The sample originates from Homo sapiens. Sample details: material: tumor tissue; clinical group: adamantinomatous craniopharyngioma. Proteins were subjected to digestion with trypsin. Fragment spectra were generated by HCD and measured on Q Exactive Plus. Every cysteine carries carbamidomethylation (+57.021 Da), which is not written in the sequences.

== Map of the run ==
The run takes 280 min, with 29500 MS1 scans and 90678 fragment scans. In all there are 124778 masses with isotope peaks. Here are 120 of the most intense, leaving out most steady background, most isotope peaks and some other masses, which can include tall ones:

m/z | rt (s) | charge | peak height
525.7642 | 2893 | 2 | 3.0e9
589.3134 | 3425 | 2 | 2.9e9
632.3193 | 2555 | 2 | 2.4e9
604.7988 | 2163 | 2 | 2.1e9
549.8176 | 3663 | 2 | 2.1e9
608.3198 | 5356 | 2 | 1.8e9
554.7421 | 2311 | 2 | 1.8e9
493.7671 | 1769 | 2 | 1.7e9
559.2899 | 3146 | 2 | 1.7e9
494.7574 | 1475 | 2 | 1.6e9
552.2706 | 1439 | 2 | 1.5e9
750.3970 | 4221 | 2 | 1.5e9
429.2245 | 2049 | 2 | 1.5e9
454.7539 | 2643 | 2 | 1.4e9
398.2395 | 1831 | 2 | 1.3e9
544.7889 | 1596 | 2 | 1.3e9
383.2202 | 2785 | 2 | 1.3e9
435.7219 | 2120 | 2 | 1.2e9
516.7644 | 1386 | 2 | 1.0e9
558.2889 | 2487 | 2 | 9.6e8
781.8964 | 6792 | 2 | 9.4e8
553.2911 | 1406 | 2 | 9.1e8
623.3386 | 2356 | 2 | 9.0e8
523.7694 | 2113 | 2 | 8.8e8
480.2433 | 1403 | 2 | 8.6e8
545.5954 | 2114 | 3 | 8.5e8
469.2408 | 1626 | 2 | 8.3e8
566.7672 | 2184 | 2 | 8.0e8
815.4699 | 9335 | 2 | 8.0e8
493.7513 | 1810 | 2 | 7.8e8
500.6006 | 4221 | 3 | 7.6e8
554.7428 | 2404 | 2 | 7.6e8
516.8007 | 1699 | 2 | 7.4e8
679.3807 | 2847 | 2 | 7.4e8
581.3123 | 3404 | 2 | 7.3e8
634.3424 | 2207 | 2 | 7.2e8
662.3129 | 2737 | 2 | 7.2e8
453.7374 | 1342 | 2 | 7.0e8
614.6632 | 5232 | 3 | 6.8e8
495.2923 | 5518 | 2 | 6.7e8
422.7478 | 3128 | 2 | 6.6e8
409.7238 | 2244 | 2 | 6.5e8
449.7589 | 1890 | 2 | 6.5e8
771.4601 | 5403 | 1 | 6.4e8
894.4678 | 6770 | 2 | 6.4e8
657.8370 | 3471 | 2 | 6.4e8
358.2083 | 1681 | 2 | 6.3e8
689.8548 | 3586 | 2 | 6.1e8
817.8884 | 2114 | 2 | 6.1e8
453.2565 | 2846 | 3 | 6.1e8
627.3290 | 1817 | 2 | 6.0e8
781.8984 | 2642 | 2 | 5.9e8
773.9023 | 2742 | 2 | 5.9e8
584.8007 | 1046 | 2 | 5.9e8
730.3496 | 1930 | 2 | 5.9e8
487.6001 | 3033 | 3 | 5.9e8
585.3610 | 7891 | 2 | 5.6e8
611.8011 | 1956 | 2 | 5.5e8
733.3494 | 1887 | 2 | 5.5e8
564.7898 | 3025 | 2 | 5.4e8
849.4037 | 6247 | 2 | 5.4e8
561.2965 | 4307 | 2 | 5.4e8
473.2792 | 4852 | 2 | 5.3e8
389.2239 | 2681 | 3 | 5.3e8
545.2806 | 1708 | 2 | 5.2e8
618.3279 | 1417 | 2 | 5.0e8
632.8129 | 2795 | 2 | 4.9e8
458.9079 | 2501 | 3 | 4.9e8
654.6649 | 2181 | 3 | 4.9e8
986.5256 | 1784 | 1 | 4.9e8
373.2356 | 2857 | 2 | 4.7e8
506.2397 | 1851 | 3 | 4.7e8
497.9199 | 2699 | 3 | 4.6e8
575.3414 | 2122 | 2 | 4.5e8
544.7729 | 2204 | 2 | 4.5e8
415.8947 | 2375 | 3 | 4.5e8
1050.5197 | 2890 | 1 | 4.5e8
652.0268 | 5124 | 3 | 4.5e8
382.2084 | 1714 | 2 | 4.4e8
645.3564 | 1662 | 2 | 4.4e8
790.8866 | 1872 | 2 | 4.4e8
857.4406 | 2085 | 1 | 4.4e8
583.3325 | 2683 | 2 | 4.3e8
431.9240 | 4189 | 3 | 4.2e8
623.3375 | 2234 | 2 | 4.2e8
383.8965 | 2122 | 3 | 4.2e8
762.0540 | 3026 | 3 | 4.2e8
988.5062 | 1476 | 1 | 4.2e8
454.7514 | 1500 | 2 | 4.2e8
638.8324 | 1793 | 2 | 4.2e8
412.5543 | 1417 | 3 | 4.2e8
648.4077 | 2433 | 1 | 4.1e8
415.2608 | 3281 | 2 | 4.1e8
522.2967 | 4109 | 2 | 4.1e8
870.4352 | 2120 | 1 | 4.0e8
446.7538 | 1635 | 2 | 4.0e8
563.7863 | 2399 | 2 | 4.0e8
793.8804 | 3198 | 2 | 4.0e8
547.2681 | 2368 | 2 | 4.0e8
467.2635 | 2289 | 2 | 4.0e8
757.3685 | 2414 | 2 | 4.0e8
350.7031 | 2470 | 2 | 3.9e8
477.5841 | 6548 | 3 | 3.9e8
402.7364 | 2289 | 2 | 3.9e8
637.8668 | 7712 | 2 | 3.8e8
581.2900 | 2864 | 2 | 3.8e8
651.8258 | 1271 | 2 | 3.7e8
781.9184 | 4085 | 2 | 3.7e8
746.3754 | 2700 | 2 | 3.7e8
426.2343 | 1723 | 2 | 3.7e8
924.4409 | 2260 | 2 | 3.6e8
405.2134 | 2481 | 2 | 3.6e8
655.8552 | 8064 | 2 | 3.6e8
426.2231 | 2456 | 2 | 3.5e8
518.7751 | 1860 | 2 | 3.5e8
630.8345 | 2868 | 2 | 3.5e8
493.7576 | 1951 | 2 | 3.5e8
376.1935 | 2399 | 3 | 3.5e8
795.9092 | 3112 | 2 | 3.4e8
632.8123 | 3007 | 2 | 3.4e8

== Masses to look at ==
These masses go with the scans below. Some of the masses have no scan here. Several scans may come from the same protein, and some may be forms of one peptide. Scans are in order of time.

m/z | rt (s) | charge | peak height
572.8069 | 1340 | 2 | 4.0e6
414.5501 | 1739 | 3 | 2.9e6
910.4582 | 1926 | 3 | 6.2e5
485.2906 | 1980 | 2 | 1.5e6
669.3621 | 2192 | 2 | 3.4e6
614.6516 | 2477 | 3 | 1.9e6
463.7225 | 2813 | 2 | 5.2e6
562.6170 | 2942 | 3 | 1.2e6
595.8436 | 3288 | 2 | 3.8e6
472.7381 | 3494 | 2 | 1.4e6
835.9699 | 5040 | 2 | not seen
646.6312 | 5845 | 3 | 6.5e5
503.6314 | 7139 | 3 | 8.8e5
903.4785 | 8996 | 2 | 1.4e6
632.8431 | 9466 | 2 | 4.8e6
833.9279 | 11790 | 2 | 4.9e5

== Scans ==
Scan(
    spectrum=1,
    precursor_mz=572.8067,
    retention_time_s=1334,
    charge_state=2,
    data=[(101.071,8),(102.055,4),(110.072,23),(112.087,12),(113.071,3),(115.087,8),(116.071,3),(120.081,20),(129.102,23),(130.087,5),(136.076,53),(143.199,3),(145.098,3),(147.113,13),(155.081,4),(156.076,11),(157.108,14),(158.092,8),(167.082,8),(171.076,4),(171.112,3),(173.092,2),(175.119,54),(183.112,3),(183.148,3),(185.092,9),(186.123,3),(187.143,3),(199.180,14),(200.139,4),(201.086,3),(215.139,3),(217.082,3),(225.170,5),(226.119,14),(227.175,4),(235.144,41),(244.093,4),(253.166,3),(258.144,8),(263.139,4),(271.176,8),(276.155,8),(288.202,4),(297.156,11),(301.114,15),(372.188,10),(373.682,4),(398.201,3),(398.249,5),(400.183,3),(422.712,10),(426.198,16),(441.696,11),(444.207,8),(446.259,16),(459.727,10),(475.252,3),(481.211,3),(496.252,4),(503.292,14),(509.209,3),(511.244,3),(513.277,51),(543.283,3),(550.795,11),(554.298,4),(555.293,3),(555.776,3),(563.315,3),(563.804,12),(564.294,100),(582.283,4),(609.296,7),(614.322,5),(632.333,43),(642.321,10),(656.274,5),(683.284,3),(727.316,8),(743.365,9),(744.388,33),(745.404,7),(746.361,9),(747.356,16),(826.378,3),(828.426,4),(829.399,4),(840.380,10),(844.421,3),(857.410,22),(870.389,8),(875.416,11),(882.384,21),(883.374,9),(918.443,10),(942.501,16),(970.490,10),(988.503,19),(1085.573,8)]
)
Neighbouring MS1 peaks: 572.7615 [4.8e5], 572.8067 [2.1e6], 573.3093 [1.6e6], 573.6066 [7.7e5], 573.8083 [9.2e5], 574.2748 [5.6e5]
Peptide call: QLRDESQLR (prob. 0.98)
Source protein: RUN and FYVE domain-containing protein 2 (RUFY2, Q8WXA3)
Peak labels: 175.12 is y1; 288.20 is y2; 503.29 is y4; 632.33 is y5; 747.36 is y6; 398.25 is b3; 513.28 is b4; 642.32 is b5; 857.41 is b7; 970.49 is b8; 157.11 is y1-H2O; 158.09 is y1-NH3; 271.18 is y2-NH3; 614.32 is y5-H2O; 496.25 is b4-NH3; 840.38 is b7-NH3; 101.07 is a1; 942.50 is a8; 563.80 is precursor-H2O++; 564.29 is precursor-NH3++; 102.06 is imm(E); 112.09 is imm(R-NH3)

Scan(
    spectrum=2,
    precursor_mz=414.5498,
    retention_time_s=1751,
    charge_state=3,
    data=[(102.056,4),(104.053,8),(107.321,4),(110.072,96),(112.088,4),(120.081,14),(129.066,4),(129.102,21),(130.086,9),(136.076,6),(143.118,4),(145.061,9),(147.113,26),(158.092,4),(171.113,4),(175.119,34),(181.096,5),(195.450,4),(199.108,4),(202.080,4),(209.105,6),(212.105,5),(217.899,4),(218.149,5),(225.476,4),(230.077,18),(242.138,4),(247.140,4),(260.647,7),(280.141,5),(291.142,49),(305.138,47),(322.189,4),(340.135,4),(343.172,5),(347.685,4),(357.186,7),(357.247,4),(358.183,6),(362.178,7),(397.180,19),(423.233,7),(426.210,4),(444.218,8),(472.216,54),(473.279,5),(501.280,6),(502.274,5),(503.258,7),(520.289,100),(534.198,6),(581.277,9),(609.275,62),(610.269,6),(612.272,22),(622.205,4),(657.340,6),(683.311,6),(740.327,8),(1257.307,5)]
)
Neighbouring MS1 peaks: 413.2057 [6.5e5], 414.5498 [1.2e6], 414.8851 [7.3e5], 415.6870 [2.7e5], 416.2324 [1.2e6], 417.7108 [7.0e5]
Peptide call: RGEEHLPTFR (prob. 0.99)
Source protein: Sestrin-3 (SESN3, P58005)
Peak labels: 175.12 is y1; 322.19 is y2; 423.23 is y3; 520.29 is y4; 260.65 is y4++; 343.17 is b3; 472.22 is b4; 609.28 is b5; 305.14 is b5++; 158.09 is y1-NH3; 502.27 is y4-H2O; 503.26 is y4-NH3; 444.22 is a4; 581.28 is a5; 171.11 is int. PT-CO; 181.10 is int. PT-H2O; 199.11 is int. PT; 102.06 is imm(E); 110.07 is imm(H); 112.09 is imm(R-NH3); 120.08 is imm(F)

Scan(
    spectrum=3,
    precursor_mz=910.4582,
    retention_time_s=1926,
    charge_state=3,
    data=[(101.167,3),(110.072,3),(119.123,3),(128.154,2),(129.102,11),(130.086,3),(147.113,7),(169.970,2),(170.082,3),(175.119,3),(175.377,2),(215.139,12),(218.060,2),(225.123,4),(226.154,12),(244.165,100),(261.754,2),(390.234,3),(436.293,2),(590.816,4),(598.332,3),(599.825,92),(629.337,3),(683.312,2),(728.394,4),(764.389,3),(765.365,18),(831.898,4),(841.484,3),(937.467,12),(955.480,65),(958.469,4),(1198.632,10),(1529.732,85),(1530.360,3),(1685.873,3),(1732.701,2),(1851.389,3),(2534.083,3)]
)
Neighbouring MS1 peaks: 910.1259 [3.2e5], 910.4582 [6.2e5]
Peptide call: unknown

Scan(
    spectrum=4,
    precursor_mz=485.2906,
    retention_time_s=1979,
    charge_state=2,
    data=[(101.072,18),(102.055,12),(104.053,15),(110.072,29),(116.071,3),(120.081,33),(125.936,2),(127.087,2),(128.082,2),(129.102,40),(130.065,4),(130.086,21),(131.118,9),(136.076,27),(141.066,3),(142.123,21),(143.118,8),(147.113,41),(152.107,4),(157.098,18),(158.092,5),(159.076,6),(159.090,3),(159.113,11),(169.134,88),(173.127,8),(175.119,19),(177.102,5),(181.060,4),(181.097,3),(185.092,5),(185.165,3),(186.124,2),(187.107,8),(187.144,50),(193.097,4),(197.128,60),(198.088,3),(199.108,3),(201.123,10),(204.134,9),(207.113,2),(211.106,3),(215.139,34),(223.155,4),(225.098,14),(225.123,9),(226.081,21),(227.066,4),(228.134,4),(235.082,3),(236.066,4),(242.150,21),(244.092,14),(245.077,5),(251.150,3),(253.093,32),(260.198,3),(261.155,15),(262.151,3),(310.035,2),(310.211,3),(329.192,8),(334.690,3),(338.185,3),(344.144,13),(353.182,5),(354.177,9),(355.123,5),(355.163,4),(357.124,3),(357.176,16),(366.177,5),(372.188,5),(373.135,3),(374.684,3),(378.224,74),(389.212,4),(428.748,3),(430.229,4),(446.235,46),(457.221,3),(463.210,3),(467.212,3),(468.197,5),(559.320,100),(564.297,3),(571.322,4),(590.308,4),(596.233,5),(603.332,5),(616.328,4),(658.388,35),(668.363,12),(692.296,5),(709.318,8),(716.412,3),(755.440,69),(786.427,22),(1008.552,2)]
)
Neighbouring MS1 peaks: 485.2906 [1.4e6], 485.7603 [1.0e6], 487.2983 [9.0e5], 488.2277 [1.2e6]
Peptide call: ITPVIGQGGK (prob. 0.99)
Source protein: High affinity cAMP-specific and IBMX-insensitive 3',5'-cyclic phosphodiesterase 8B (PDE8B, O95263)
Peak labels: 147.11 is y1; 204.13 is y2; 261.16 is y3; 389.21 is y4; 446.24 is y5; 559.32 is y6; 658.39 is y7; 755.44 is y8; 378.22 is y8++; 428.75 is y9++; 215.14 is b2; 129.10 is y1-H2O; 130.09 is y1-NH3; 186.12 is y2-H2O; 187.11 is y2-NH3; 372.19 is y4-NH3; 197.13 is b2-H2O; 187.14 is a2; 181.10 is int. TP-H2O; 199.11 is int. TP; 310.21 is int. PVI; 101.07 is imm(Q)

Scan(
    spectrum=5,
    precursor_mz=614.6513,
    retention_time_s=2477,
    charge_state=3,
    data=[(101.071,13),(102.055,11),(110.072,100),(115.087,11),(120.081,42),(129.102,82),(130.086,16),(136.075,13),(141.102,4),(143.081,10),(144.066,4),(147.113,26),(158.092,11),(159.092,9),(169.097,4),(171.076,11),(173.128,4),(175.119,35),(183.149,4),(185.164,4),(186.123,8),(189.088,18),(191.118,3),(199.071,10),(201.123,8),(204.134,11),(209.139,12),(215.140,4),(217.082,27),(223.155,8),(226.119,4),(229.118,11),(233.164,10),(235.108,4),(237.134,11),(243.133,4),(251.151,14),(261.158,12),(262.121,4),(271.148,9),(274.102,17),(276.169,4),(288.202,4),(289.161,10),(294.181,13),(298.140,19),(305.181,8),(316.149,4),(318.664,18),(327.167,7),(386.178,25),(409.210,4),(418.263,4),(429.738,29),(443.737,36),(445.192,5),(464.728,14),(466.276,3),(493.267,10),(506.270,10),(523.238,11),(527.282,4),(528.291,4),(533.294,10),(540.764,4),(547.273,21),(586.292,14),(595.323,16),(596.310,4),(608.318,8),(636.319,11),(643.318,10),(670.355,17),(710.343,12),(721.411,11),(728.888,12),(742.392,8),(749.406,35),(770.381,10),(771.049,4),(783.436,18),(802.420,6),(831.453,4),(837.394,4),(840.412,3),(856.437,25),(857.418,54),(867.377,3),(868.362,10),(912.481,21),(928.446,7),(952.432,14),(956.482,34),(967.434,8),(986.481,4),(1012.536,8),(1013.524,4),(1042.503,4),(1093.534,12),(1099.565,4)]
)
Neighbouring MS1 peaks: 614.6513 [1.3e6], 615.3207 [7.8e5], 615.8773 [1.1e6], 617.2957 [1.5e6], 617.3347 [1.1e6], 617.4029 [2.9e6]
Peptide call: NRN(+0.98)HLLHVFDEYKR (prob. 0.80); alternatively N(+0.98)RNHLLHVFDEYKR (prob. 0.20)
Source protein: Annexin A4 (ANXA4, P09525)
Peak labels, assuming the first: 175.12 is y1; 466.28 is y3; 595.32 is y4; 710.34 is y5; 857.42 is y6; 956.48 is y7; 1093.53 is y8; 547.27 is y8++; 728.89 is y11++; 271.15 is b2; 386.18 is b3; 523.24 is b4; 262.12 is b4++; 636.32 is b5; 318.66 is b5++; 749.41 is b6; 443.74 is b7++; 493.27 is b8++; 770.38 is b12++; 158.09 is y1-NH3; 289.16 is y4-H2O++; 721.41 is a6; 209.14 is int. HV-CO; 223.16 is int. HL-CO; 237.13 is int. HV; 251.15 is int. HL; 102.06 is imm(E); 110.07 is imm(H); 120.08 is imm(F); 136.08 is imm(Y)

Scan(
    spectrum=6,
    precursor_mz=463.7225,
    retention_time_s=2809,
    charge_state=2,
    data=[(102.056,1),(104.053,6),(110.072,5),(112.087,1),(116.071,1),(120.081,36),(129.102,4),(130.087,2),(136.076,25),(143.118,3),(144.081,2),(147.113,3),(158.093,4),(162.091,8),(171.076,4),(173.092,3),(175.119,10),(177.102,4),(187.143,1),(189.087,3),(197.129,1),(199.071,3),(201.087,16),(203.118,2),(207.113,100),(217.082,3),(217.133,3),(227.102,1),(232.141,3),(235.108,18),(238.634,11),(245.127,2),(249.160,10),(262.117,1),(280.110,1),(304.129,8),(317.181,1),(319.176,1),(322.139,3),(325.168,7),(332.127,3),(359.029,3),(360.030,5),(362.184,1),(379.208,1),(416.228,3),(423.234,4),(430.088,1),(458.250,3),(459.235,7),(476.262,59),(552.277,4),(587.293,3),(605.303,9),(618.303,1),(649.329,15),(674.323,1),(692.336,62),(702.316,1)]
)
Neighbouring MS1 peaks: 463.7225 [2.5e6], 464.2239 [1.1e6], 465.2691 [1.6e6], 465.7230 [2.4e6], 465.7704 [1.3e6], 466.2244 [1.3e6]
Peptide call: SFSEPFGR (prob. 0.99)
Source protein: Myeloid leukemia factor 1 (MLF1, P58340)
Peak labels: 175.12 is y1; 232.14 is y2; 379.21 is y3; 476.26 is y4; 238.63 is y4++; 605.30 is y5; 692.34 is y6; 235.11 is b2; 322.14 is b3; 158.09 is y1-NH3; 362.18 is y3-NH3; 458.25 is y4-H2O; 459.24 is y4-NH3; 587.29 is y5-H2O; 674.32 is y6-H2O; 304.13 is b3-H2O; 207.11 is a2; 189.09 is int. SE-CO; 199.07 is int. SE-H2O; 217.08 is int. SE; 217.13 is int. PF-CO; 227.10 is int. EP; 245.13 is int. PF; 102.06 is imm(E); 112.09 is imm(R-NH3); 120.08 is imm(F)

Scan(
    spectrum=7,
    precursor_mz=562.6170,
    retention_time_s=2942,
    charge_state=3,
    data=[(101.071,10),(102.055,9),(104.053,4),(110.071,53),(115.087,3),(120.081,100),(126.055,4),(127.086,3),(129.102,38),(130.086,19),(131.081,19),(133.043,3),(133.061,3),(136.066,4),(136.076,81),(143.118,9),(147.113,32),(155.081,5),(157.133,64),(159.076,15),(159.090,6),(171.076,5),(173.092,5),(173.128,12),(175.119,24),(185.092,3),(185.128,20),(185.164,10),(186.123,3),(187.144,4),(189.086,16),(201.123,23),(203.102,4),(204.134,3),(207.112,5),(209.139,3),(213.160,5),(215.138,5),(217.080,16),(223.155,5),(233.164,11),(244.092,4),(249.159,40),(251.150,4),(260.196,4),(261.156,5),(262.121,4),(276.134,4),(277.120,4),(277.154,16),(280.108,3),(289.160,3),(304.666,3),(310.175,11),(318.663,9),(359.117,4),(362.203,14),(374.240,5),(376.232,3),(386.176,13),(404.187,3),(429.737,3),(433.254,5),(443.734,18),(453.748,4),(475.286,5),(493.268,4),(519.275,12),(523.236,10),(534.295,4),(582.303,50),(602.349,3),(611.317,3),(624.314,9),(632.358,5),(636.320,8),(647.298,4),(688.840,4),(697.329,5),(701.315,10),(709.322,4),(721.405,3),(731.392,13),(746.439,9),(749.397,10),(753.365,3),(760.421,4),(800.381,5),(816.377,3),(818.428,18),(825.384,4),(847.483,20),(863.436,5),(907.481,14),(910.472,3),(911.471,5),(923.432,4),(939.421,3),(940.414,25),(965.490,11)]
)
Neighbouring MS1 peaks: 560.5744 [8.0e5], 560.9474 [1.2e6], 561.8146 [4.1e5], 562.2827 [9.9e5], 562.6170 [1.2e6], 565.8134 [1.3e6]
Peptide call: N(+0.98)RNHLLHVFDEYK (prob. 0.75); alternatively NRN(+0.98)HLLHVFDEYK (prob. 0.20)
Source protein: Annexin A4 (ANXA4, P09525)
Peak labels, assuming the first: 147.11 is y1; 310.18 is y2; 701.32 is y5; 800.38 is y6; 582.30 is y9++; 386.18 is b3; 523.24 is b4; 262.12 is b4++; 636.32 is b5; 318.66 is b5++; 749.40 is b6; 443.73 is b7++; 493.27 is b8++; 624.31 is b10++; 688.84 is b11++; 129.10 is y1-H2O; 130.09 is y1-NH3; 731.39 is b6-H2O; 721.41 is a6; 223.16 is int. HL-CO; 251.15 is int. HL; 102.06 is imm(E); 110.07 is imm(H); 120.08 is imm(F); 136.08 is imm(Y)

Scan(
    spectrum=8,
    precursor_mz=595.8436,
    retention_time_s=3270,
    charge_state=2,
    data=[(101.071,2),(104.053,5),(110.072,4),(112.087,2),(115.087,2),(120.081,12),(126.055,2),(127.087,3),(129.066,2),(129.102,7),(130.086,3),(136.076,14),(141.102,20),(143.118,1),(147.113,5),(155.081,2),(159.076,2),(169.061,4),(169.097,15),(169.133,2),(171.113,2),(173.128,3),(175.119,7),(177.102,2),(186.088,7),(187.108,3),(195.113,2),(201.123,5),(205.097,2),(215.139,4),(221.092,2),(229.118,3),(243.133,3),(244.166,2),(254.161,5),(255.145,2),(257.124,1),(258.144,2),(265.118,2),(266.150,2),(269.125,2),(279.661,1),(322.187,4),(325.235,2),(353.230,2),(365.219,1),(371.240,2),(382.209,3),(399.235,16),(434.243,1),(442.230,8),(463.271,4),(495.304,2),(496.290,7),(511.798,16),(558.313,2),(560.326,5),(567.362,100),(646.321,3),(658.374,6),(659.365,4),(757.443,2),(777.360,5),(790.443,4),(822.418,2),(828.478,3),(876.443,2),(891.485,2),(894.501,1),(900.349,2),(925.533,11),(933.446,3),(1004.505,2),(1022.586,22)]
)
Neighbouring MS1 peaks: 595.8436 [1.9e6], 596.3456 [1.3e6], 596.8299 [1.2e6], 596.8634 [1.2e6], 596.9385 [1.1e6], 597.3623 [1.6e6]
Peptide call: APPPGLPAETIK (prob. 0.99)
Source protein: Cyclin-dependent kinase 4 (CDK4, P11802)
Peak labels: 147.11 is y1; 658.37 is y6; 828.48 is y8; 925.53 is y9; 463.27 is y9++; 1022.59 is y10; 511.80 is y10++; 560.33 is y11++; 169.10 is b2; 266.15 is b3; 129.10 is y1-H2O; 130.09 is y1-NH3; 141.10 is a2; 365.22 is int. PPGL

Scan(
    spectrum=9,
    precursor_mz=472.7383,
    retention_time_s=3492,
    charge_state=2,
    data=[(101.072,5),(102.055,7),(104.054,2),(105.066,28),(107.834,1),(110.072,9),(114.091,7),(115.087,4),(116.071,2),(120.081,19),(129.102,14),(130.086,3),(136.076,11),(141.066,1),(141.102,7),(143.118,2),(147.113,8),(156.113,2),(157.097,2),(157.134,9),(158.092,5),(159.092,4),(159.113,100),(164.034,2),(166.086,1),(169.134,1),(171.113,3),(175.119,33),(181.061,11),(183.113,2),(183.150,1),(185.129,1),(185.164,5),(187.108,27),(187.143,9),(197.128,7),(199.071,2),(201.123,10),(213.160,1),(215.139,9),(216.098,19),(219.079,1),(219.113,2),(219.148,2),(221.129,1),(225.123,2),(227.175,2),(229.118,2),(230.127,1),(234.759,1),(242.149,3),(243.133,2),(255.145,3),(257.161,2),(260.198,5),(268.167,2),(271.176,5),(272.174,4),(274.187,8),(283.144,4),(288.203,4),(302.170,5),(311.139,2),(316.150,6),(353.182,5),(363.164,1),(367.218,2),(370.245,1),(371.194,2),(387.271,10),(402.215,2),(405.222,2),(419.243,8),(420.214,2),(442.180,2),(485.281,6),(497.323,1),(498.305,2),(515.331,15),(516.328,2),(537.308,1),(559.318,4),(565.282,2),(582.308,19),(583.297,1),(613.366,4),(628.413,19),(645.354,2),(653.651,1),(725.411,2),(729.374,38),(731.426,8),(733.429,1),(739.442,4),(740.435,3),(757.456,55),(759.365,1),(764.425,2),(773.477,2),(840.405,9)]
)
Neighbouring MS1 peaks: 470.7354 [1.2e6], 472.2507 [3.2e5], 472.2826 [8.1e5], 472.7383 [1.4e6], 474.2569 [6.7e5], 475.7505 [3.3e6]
Peptide call: SQFYMLR (prob. 0.99)
Source protein: Sestrin-3 (SESN3, P58005)
Peak labels: 175.12 is y1; 288.20 is y2; 419.24 is y3; 582.31 is y4; 729.37 is y5; 216.10 is b2; 363.16 is b3; 158.09 is y1-NH3; 271.18 is y2-NH3; 402.22 is y3-NH3; 565.28 is y4-NH3; 283.14 is y4-NH3++; 840.41 is y6-NH3; 199.07 is b2-NH3; 442.18 is int. FYM; 101.07 is imm(Q); 104.05 is imm(M); 120.08 is imm(F); 136.08 is imm(Y)
Further peaks fit a co-eluting peptide: SVELQLVR, 2+, precursor 472.28. Ions: 187.11 is b2; 274.19 is y2; 316.15 is b3; 387.27 is y3; 515.33 is y4; 628.41 is y5; 757.46 is y6

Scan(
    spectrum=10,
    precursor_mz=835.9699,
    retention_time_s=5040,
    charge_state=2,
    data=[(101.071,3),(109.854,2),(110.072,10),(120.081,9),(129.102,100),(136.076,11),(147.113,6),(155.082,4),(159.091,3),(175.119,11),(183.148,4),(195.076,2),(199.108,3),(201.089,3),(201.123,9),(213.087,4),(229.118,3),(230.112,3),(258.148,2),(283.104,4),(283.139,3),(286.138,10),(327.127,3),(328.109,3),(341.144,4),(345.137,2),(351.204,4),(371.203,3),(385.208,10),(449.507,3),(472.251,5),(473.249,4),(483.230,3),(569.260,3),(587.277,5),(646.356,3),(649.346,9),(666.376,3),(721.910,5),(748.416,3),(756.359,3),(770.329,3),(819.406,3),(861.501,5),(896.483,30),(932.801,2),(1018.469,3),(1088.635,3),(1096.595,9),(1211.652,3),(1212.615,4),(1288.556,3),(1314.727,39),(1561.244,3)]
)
Peptide call: DLKPENILVTSGGTVK (prob. 0.90)
Source protein: Cyclin-dependent kinase 4 (CDK4, P11802)
Peak labels: 147.11 is y1; 649.35 is y7; 748.42 is y8; 861.50 is y9; 1088.64 is y11; 1314.73 is y13; 721.91 is y14++; 229.12 is b2; 129.10 is y1-H2O; 201.12 is a2; 341.14 is int. PEN; 666.38 is int. PENILV

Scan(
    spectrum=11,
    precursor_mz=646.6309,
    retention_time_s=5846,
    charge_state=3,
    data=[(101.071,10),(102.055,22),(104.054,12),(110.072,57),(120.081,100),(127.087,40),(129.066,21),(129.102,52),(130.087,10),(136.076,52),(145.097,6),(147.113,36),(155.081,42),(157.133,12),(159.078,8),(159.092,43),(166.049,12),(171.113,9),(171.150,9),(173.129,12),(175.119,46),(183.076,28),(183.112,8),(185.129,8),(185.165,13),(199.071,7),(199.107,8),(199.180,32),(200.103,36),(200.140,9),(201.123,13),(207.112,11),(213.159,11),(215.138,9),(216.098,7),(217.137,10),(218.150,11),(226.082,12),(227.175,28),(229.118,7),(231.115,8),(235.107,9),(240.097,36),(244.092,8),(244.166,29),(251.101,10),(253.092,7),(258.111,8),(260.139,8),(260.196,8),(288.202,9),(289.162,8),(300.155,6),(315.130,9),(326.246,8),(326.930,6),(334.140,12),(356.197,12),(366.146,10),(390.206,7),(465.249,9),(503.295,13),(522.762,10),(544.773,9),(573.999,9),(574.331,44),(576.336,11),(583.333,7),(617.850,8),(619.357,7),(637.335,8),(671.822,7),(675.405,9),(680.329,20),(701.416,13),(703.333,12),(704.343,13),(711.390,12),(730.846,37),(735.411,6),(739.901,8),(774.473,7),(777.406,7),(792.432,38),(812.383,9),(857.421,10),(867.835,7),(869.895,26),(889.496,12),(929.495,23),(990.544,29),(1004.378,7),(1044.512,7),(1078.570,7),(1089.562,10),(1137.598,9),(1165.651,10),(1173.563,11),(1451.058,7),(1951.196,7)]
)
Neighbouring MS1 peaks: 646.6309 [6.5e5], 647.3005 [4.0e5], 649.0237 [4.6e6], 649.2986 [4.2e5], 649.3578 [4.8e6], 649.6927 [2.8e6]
Peptide call: AQDYTWEN(+0.98)HGFSLVNR (prob. 0.99)
Source protein: Sestrin-3 (SESN3, P58005)
Peak labels: 175.12 is y1; 289.16 is y2; 735.41 is y6; 792.43 is y7; 929.50 is y8; 465.25 is y8++; 1044.51 is y9; 522.76 is y9++; 1173.56 is y10; 680.33 is y11++; 730.85 is y12++; 812.38 is y13++; 869.90 is y14++; 200.10 is b2; 315.13 is b3; 671.82 is y11-NH3++; 183.08 is b2-NH3; 101.07 is imm(Q); 102.06 is imm(E); 110.07 is imm(H); 120.08 is imm(F); 136.08 is imm(Y); 159.09 is imm(W)

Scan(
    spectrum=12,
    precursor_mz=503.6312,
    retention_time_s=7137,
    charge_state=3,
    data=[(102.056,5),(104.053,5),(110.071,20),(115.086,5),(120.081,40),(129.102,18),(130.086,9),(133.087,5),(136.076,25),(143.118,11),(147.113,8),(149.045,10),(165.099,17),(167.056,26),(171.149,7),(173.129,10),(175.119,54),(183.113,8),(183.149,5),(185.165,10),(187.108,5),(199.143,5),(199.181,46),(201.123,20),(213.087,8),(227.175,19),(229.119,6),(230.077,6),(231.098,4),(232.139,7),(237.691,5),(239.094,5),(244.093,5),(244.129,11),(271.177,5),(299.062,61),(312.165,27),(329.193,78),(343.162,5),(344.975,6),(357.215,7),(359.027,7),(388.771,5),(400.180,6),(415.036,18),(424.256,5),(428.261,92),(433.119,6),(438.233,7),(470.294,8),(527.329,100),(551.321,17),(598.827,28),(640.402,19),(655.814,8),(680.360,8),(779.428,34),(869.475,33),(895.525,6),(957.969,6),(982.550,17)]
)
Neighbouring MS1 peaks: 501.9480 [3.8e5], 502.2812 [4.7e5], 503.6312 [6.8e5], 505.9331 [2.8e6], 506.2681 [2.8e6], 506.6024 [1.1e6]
Peptide call: KDLIGIDNLVVPGR (prob. 0.99)
Source protein: FERM, ARHGEF and pleckstrin domain-containing protein 1 (FARP1, Q9Y4F1)
Peak labels: 175.12 is y1; 232.14 is y2; 329.19 is y3; 165.10 is y3++; 428.26 is y4; 244.13 is b2; 357.22 is b3; 470.29 is b4; 527.33 is b5; 640.40 is b6; 869.48 is b8; 982.55 is b9; 312.17 is y3-NH3; 171.15 is int. VV-CO; 199.14 is int. VV; 199.18 is int. LI-CO; 201.12 is int. DL-CO; 227.18 is int. LI; 229.12 is int. DL; 230.08 is int. DN; 343.16 is int. IDN; 400.18 is int. GIDN

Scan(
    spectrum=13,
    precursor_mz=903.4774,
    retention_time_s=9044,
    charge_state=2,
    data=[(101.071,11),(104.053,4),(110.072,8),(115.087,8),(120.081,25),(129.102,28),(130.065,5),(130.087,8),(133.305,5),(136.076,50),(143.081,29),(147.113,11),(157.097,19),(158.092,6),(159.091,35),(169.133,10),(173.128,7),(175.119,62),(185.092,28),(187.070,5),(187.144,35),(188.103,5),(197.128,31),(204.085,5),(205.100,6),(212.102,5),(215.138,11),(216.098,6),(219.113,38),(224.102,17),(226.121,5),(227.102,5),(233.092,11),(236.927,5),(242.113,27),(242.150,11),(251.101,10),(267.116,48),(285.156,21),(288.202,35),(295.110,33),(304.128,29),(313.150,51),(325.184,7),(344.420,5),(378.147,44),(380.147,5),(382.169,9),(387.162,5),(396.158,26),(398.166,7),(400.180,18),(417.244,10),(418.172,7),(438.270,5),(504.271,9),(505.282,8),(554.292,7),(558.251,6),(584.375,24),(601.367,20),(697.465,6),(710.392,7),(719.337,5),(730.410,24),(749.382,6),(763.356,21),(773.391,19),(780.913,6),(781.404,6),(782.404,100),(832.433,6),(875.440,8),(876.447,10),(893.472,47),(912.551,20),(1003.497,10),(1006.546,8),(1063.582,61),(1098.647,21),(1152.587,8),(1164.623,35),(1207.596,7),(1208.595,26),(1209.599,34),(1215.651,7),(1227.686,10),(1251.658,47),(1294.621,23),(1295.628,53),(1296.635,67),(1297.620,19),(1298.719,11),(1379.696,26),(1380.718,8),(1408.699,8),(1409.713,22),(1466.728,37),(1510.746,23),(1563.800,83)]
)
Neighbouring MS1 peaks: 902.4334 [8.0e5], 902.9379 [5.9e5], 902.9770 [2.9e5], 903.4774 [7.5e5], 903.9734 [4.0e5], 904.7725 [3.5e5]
Peptide call: YSAWAESVTNLPQVIK (prob. 0.90)
Source protein: Complement component C7 (C7, P10643)
Peak labels: 147.11 is y1; 584.38 is y5; 697.47 is y6; 912.55 is y8; 1098.65 is y10; 1227.69 is y11; 1298.72 is y12; 251.10 is b2; 129.10 is y1-H2O; 130.09 is y1-NH3; 233.09 is b2-H2O; 304.13 is b3-H2O; 101.07 is imm(Q); 136.08 is imm(Y); 159.09 is imm(W)
Further peaks fit a co-eluting peptide: AAVPSGASTGIYEALELR, 2+, precursor 902.98. Ions: 143.08 is b2; 175.12 is y1; 242.15 is b3; 288.20 is y2; 417.24 is y3; 554.29 is b7; 601.37 is y5; 730.41 is y6; 893.47 is y7; 1164.62 is y10; 1251.66 is y11; 1563.80 is y15

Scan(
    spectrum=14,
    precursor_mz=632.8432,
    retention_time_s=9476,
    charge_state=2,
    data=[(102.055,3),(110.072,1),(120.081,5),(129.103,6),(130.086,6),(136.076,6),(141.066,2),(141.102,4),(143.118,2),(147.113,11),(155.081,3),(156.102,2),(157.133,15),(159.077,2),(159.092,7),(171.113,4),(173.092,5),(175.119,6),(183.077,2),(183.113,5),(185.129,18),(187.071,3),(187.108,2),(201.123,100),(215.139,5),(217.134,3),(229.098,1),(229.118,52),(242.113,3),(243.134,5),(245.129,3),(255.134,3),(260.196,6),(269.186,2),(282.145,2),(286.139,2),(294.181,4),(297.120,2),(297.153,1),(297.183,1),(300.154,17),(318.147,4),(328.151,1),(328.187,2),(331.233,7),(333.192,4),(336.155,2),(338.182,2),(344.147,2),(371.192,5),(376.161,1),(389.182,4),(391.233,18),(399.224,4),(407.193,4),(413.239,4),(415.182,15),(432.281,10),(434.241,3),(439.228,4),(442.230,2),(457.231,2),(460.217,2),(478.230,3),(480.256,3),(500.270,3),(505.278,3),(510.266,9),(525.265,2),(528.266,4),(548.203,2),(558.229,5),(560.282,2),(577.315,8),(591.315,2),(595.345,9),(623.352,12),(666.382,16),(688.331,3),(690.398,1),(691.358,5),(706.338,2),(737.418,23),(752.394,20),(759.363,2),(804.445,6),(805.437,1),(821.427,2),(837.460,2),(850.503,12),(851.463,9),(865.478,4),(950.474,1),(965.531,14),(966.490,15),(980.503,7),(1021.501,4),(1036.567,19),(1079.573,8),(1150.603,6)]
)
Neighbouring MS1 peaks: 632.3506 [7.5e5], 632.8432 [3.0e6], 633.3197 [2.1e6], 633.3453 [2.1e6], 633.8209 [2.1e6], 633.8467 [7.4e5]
Peptide call: DLADLAAYTALK (prob. 0.99)
Source protein: Laminin subunit alpha-5 (LAMA5, O15230)
Peak labels: 147.11 is y1; 260.20 is y2; 331.23 is y3; 432.28 is y4; 595.35 is y5; 666.38 is y6; 737.42 is y7; 850.50 is y8; 965.53 is y9; 1036.57 is y10; 229.12 is b2; 300.15 is b3; 415.18 is b4; 528.27 is b5; 129.10 is y1-H2O; 130.09 is y1-NH3; 282.15 is b3-H2O; 201.12 is a2; 500.27 is a5; 155.08 is int. TA-H2O; 157.13 is int. LA-CO; 159.08 is int. AD-CO; 173.09 is int. TA; 185.13 is int. LA; 187.07 is int. AD; 318.15 is int. AYT-H2O; 336.16 is int. AYT; 371.19 is int. ADLA; 407.19 is int. AAYT; 413.24 is int. LADL; 136.08 is imm(Y)
Further peaks fit a co-eluting peptide: EANNFLWPFK, 2+, precursor 633.32. Ions: 294.18 is y2; 391.23 is y3; 577.32 is y4; 690.40 is y5; 837.46 is y6

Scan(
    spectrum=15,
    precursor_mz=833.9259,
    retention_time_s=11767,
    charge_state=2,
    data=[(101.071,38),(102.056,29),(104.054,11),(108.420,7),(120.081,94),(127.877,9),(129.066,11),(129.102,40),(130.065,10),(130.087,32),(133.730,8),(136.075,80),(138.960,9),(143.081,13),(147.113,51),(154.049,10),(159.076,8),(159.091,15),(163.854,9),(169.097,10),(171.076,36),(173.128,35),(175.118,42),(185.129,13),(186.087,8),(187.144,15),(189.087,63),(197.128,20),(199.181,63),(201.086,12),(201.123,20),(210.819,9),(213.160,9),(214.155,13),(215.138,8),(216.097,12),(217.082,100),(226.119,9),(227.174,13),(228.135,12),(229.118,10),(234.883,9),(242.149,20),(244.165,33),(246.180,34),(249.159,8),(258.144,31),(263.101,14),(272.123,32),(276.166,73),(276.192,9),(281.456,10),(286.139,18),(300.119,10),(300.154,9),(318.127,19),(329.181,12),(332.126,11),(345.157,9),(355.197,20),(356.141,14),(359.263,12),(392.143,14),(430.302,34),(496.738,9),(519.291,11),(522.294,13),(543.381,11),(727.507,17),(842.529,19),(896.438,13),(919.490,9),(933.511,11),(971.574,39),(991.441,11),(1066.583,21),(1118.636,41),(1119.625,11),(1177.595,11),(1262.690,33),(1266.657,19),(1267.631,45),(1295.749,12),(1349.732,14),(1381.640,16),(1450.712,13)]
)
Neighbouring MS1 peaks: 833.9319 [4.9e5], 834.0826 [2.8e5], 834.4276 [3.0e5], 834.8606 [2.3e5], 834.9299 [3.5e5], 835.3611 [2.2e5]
Peptide call: SETSGSFEDALLAIVK (prob. 0.90)
Source protein: Annexin A4 (ANXA4, P09525)
Peak labels: 147.11 is y1; 246.18 is y2; 359.26 is y3; 430.30 is y4; 543.38 is y5; 727.51 is y7; 842.53 is y8; 971.57 is y9; 1118.64 is y10; 1262.69 is y12; 1349.73 is y13; 217.08 is b2; 318.13 is b3; 129.10 is y1-H2O; 130.09 is y1-NH3; 300.12 is b3-H2O; 189.09 is a2; 300.15 is int. DAL; 392.14 is int. FED; 102.06 is imm(E); 120.08 is imm(F)

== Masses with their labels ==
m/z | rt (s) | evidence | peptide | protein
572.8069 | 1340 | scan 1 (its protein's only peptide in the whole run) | QLRDESQLR | RUFY2 (rests on one peptide)
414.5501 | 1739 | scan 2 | RGEEHLPTFR | SESN3
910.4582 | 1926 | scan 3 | unassigned | -
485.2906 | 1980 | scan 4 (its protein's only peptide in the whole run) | ITPVIGQGGK | PDE8B (rests on one peptide)
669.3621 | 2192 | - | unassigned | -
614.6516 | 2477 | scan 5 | NRN(+0.98)HLLHVFDEYKR (site uncertain) | ANXA4
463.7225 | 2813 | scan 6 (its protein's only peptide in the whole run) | SFSEPFGR | MLF1 (rests on one peptide)
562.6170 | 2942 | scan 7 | N(+0.98)RNHLLHVFDEYK (site uncertain) | ANXA4
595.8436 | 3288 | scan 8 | APPPGLPAETIK | CDK4
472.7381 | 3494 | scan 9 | SQFYMLR | SESN3
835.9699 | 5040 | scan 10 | DLKPENILVTSGGTVK | CDK4
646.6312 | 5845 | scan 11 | AQDYTWEN(+0.98)HGFSLVNR | SESN3
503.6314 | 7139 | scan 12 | KDLIGIDNLVVPGR | FARP1
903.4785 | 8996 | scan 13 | YSAWAESVTNLPQVIK | C7
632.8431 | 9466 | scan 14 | DLADLAAYTALK | LAMA5
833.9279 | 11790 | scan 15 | SETSGSFEDALLAIVK | ANXA4

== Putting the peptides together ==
- Scans 2, 9 and 11: 3 peptides of Sestrin-3 (SESN3, P58005). These scans cover residues 92-98 and 341-366 of its 492 residues.
- Scans 5, 7 and 15: 3 peptides of Annexin A4 (ANXA4, P09525). These scans cover residues 201-214 and 226-241 of its 319 residues.
- Scans 8 and 10: 2 peptides of Cyclin-dependent kinase 4 (CDK4, P11802). These scans cover residues 107-118 and 140-155 of its 303 residues.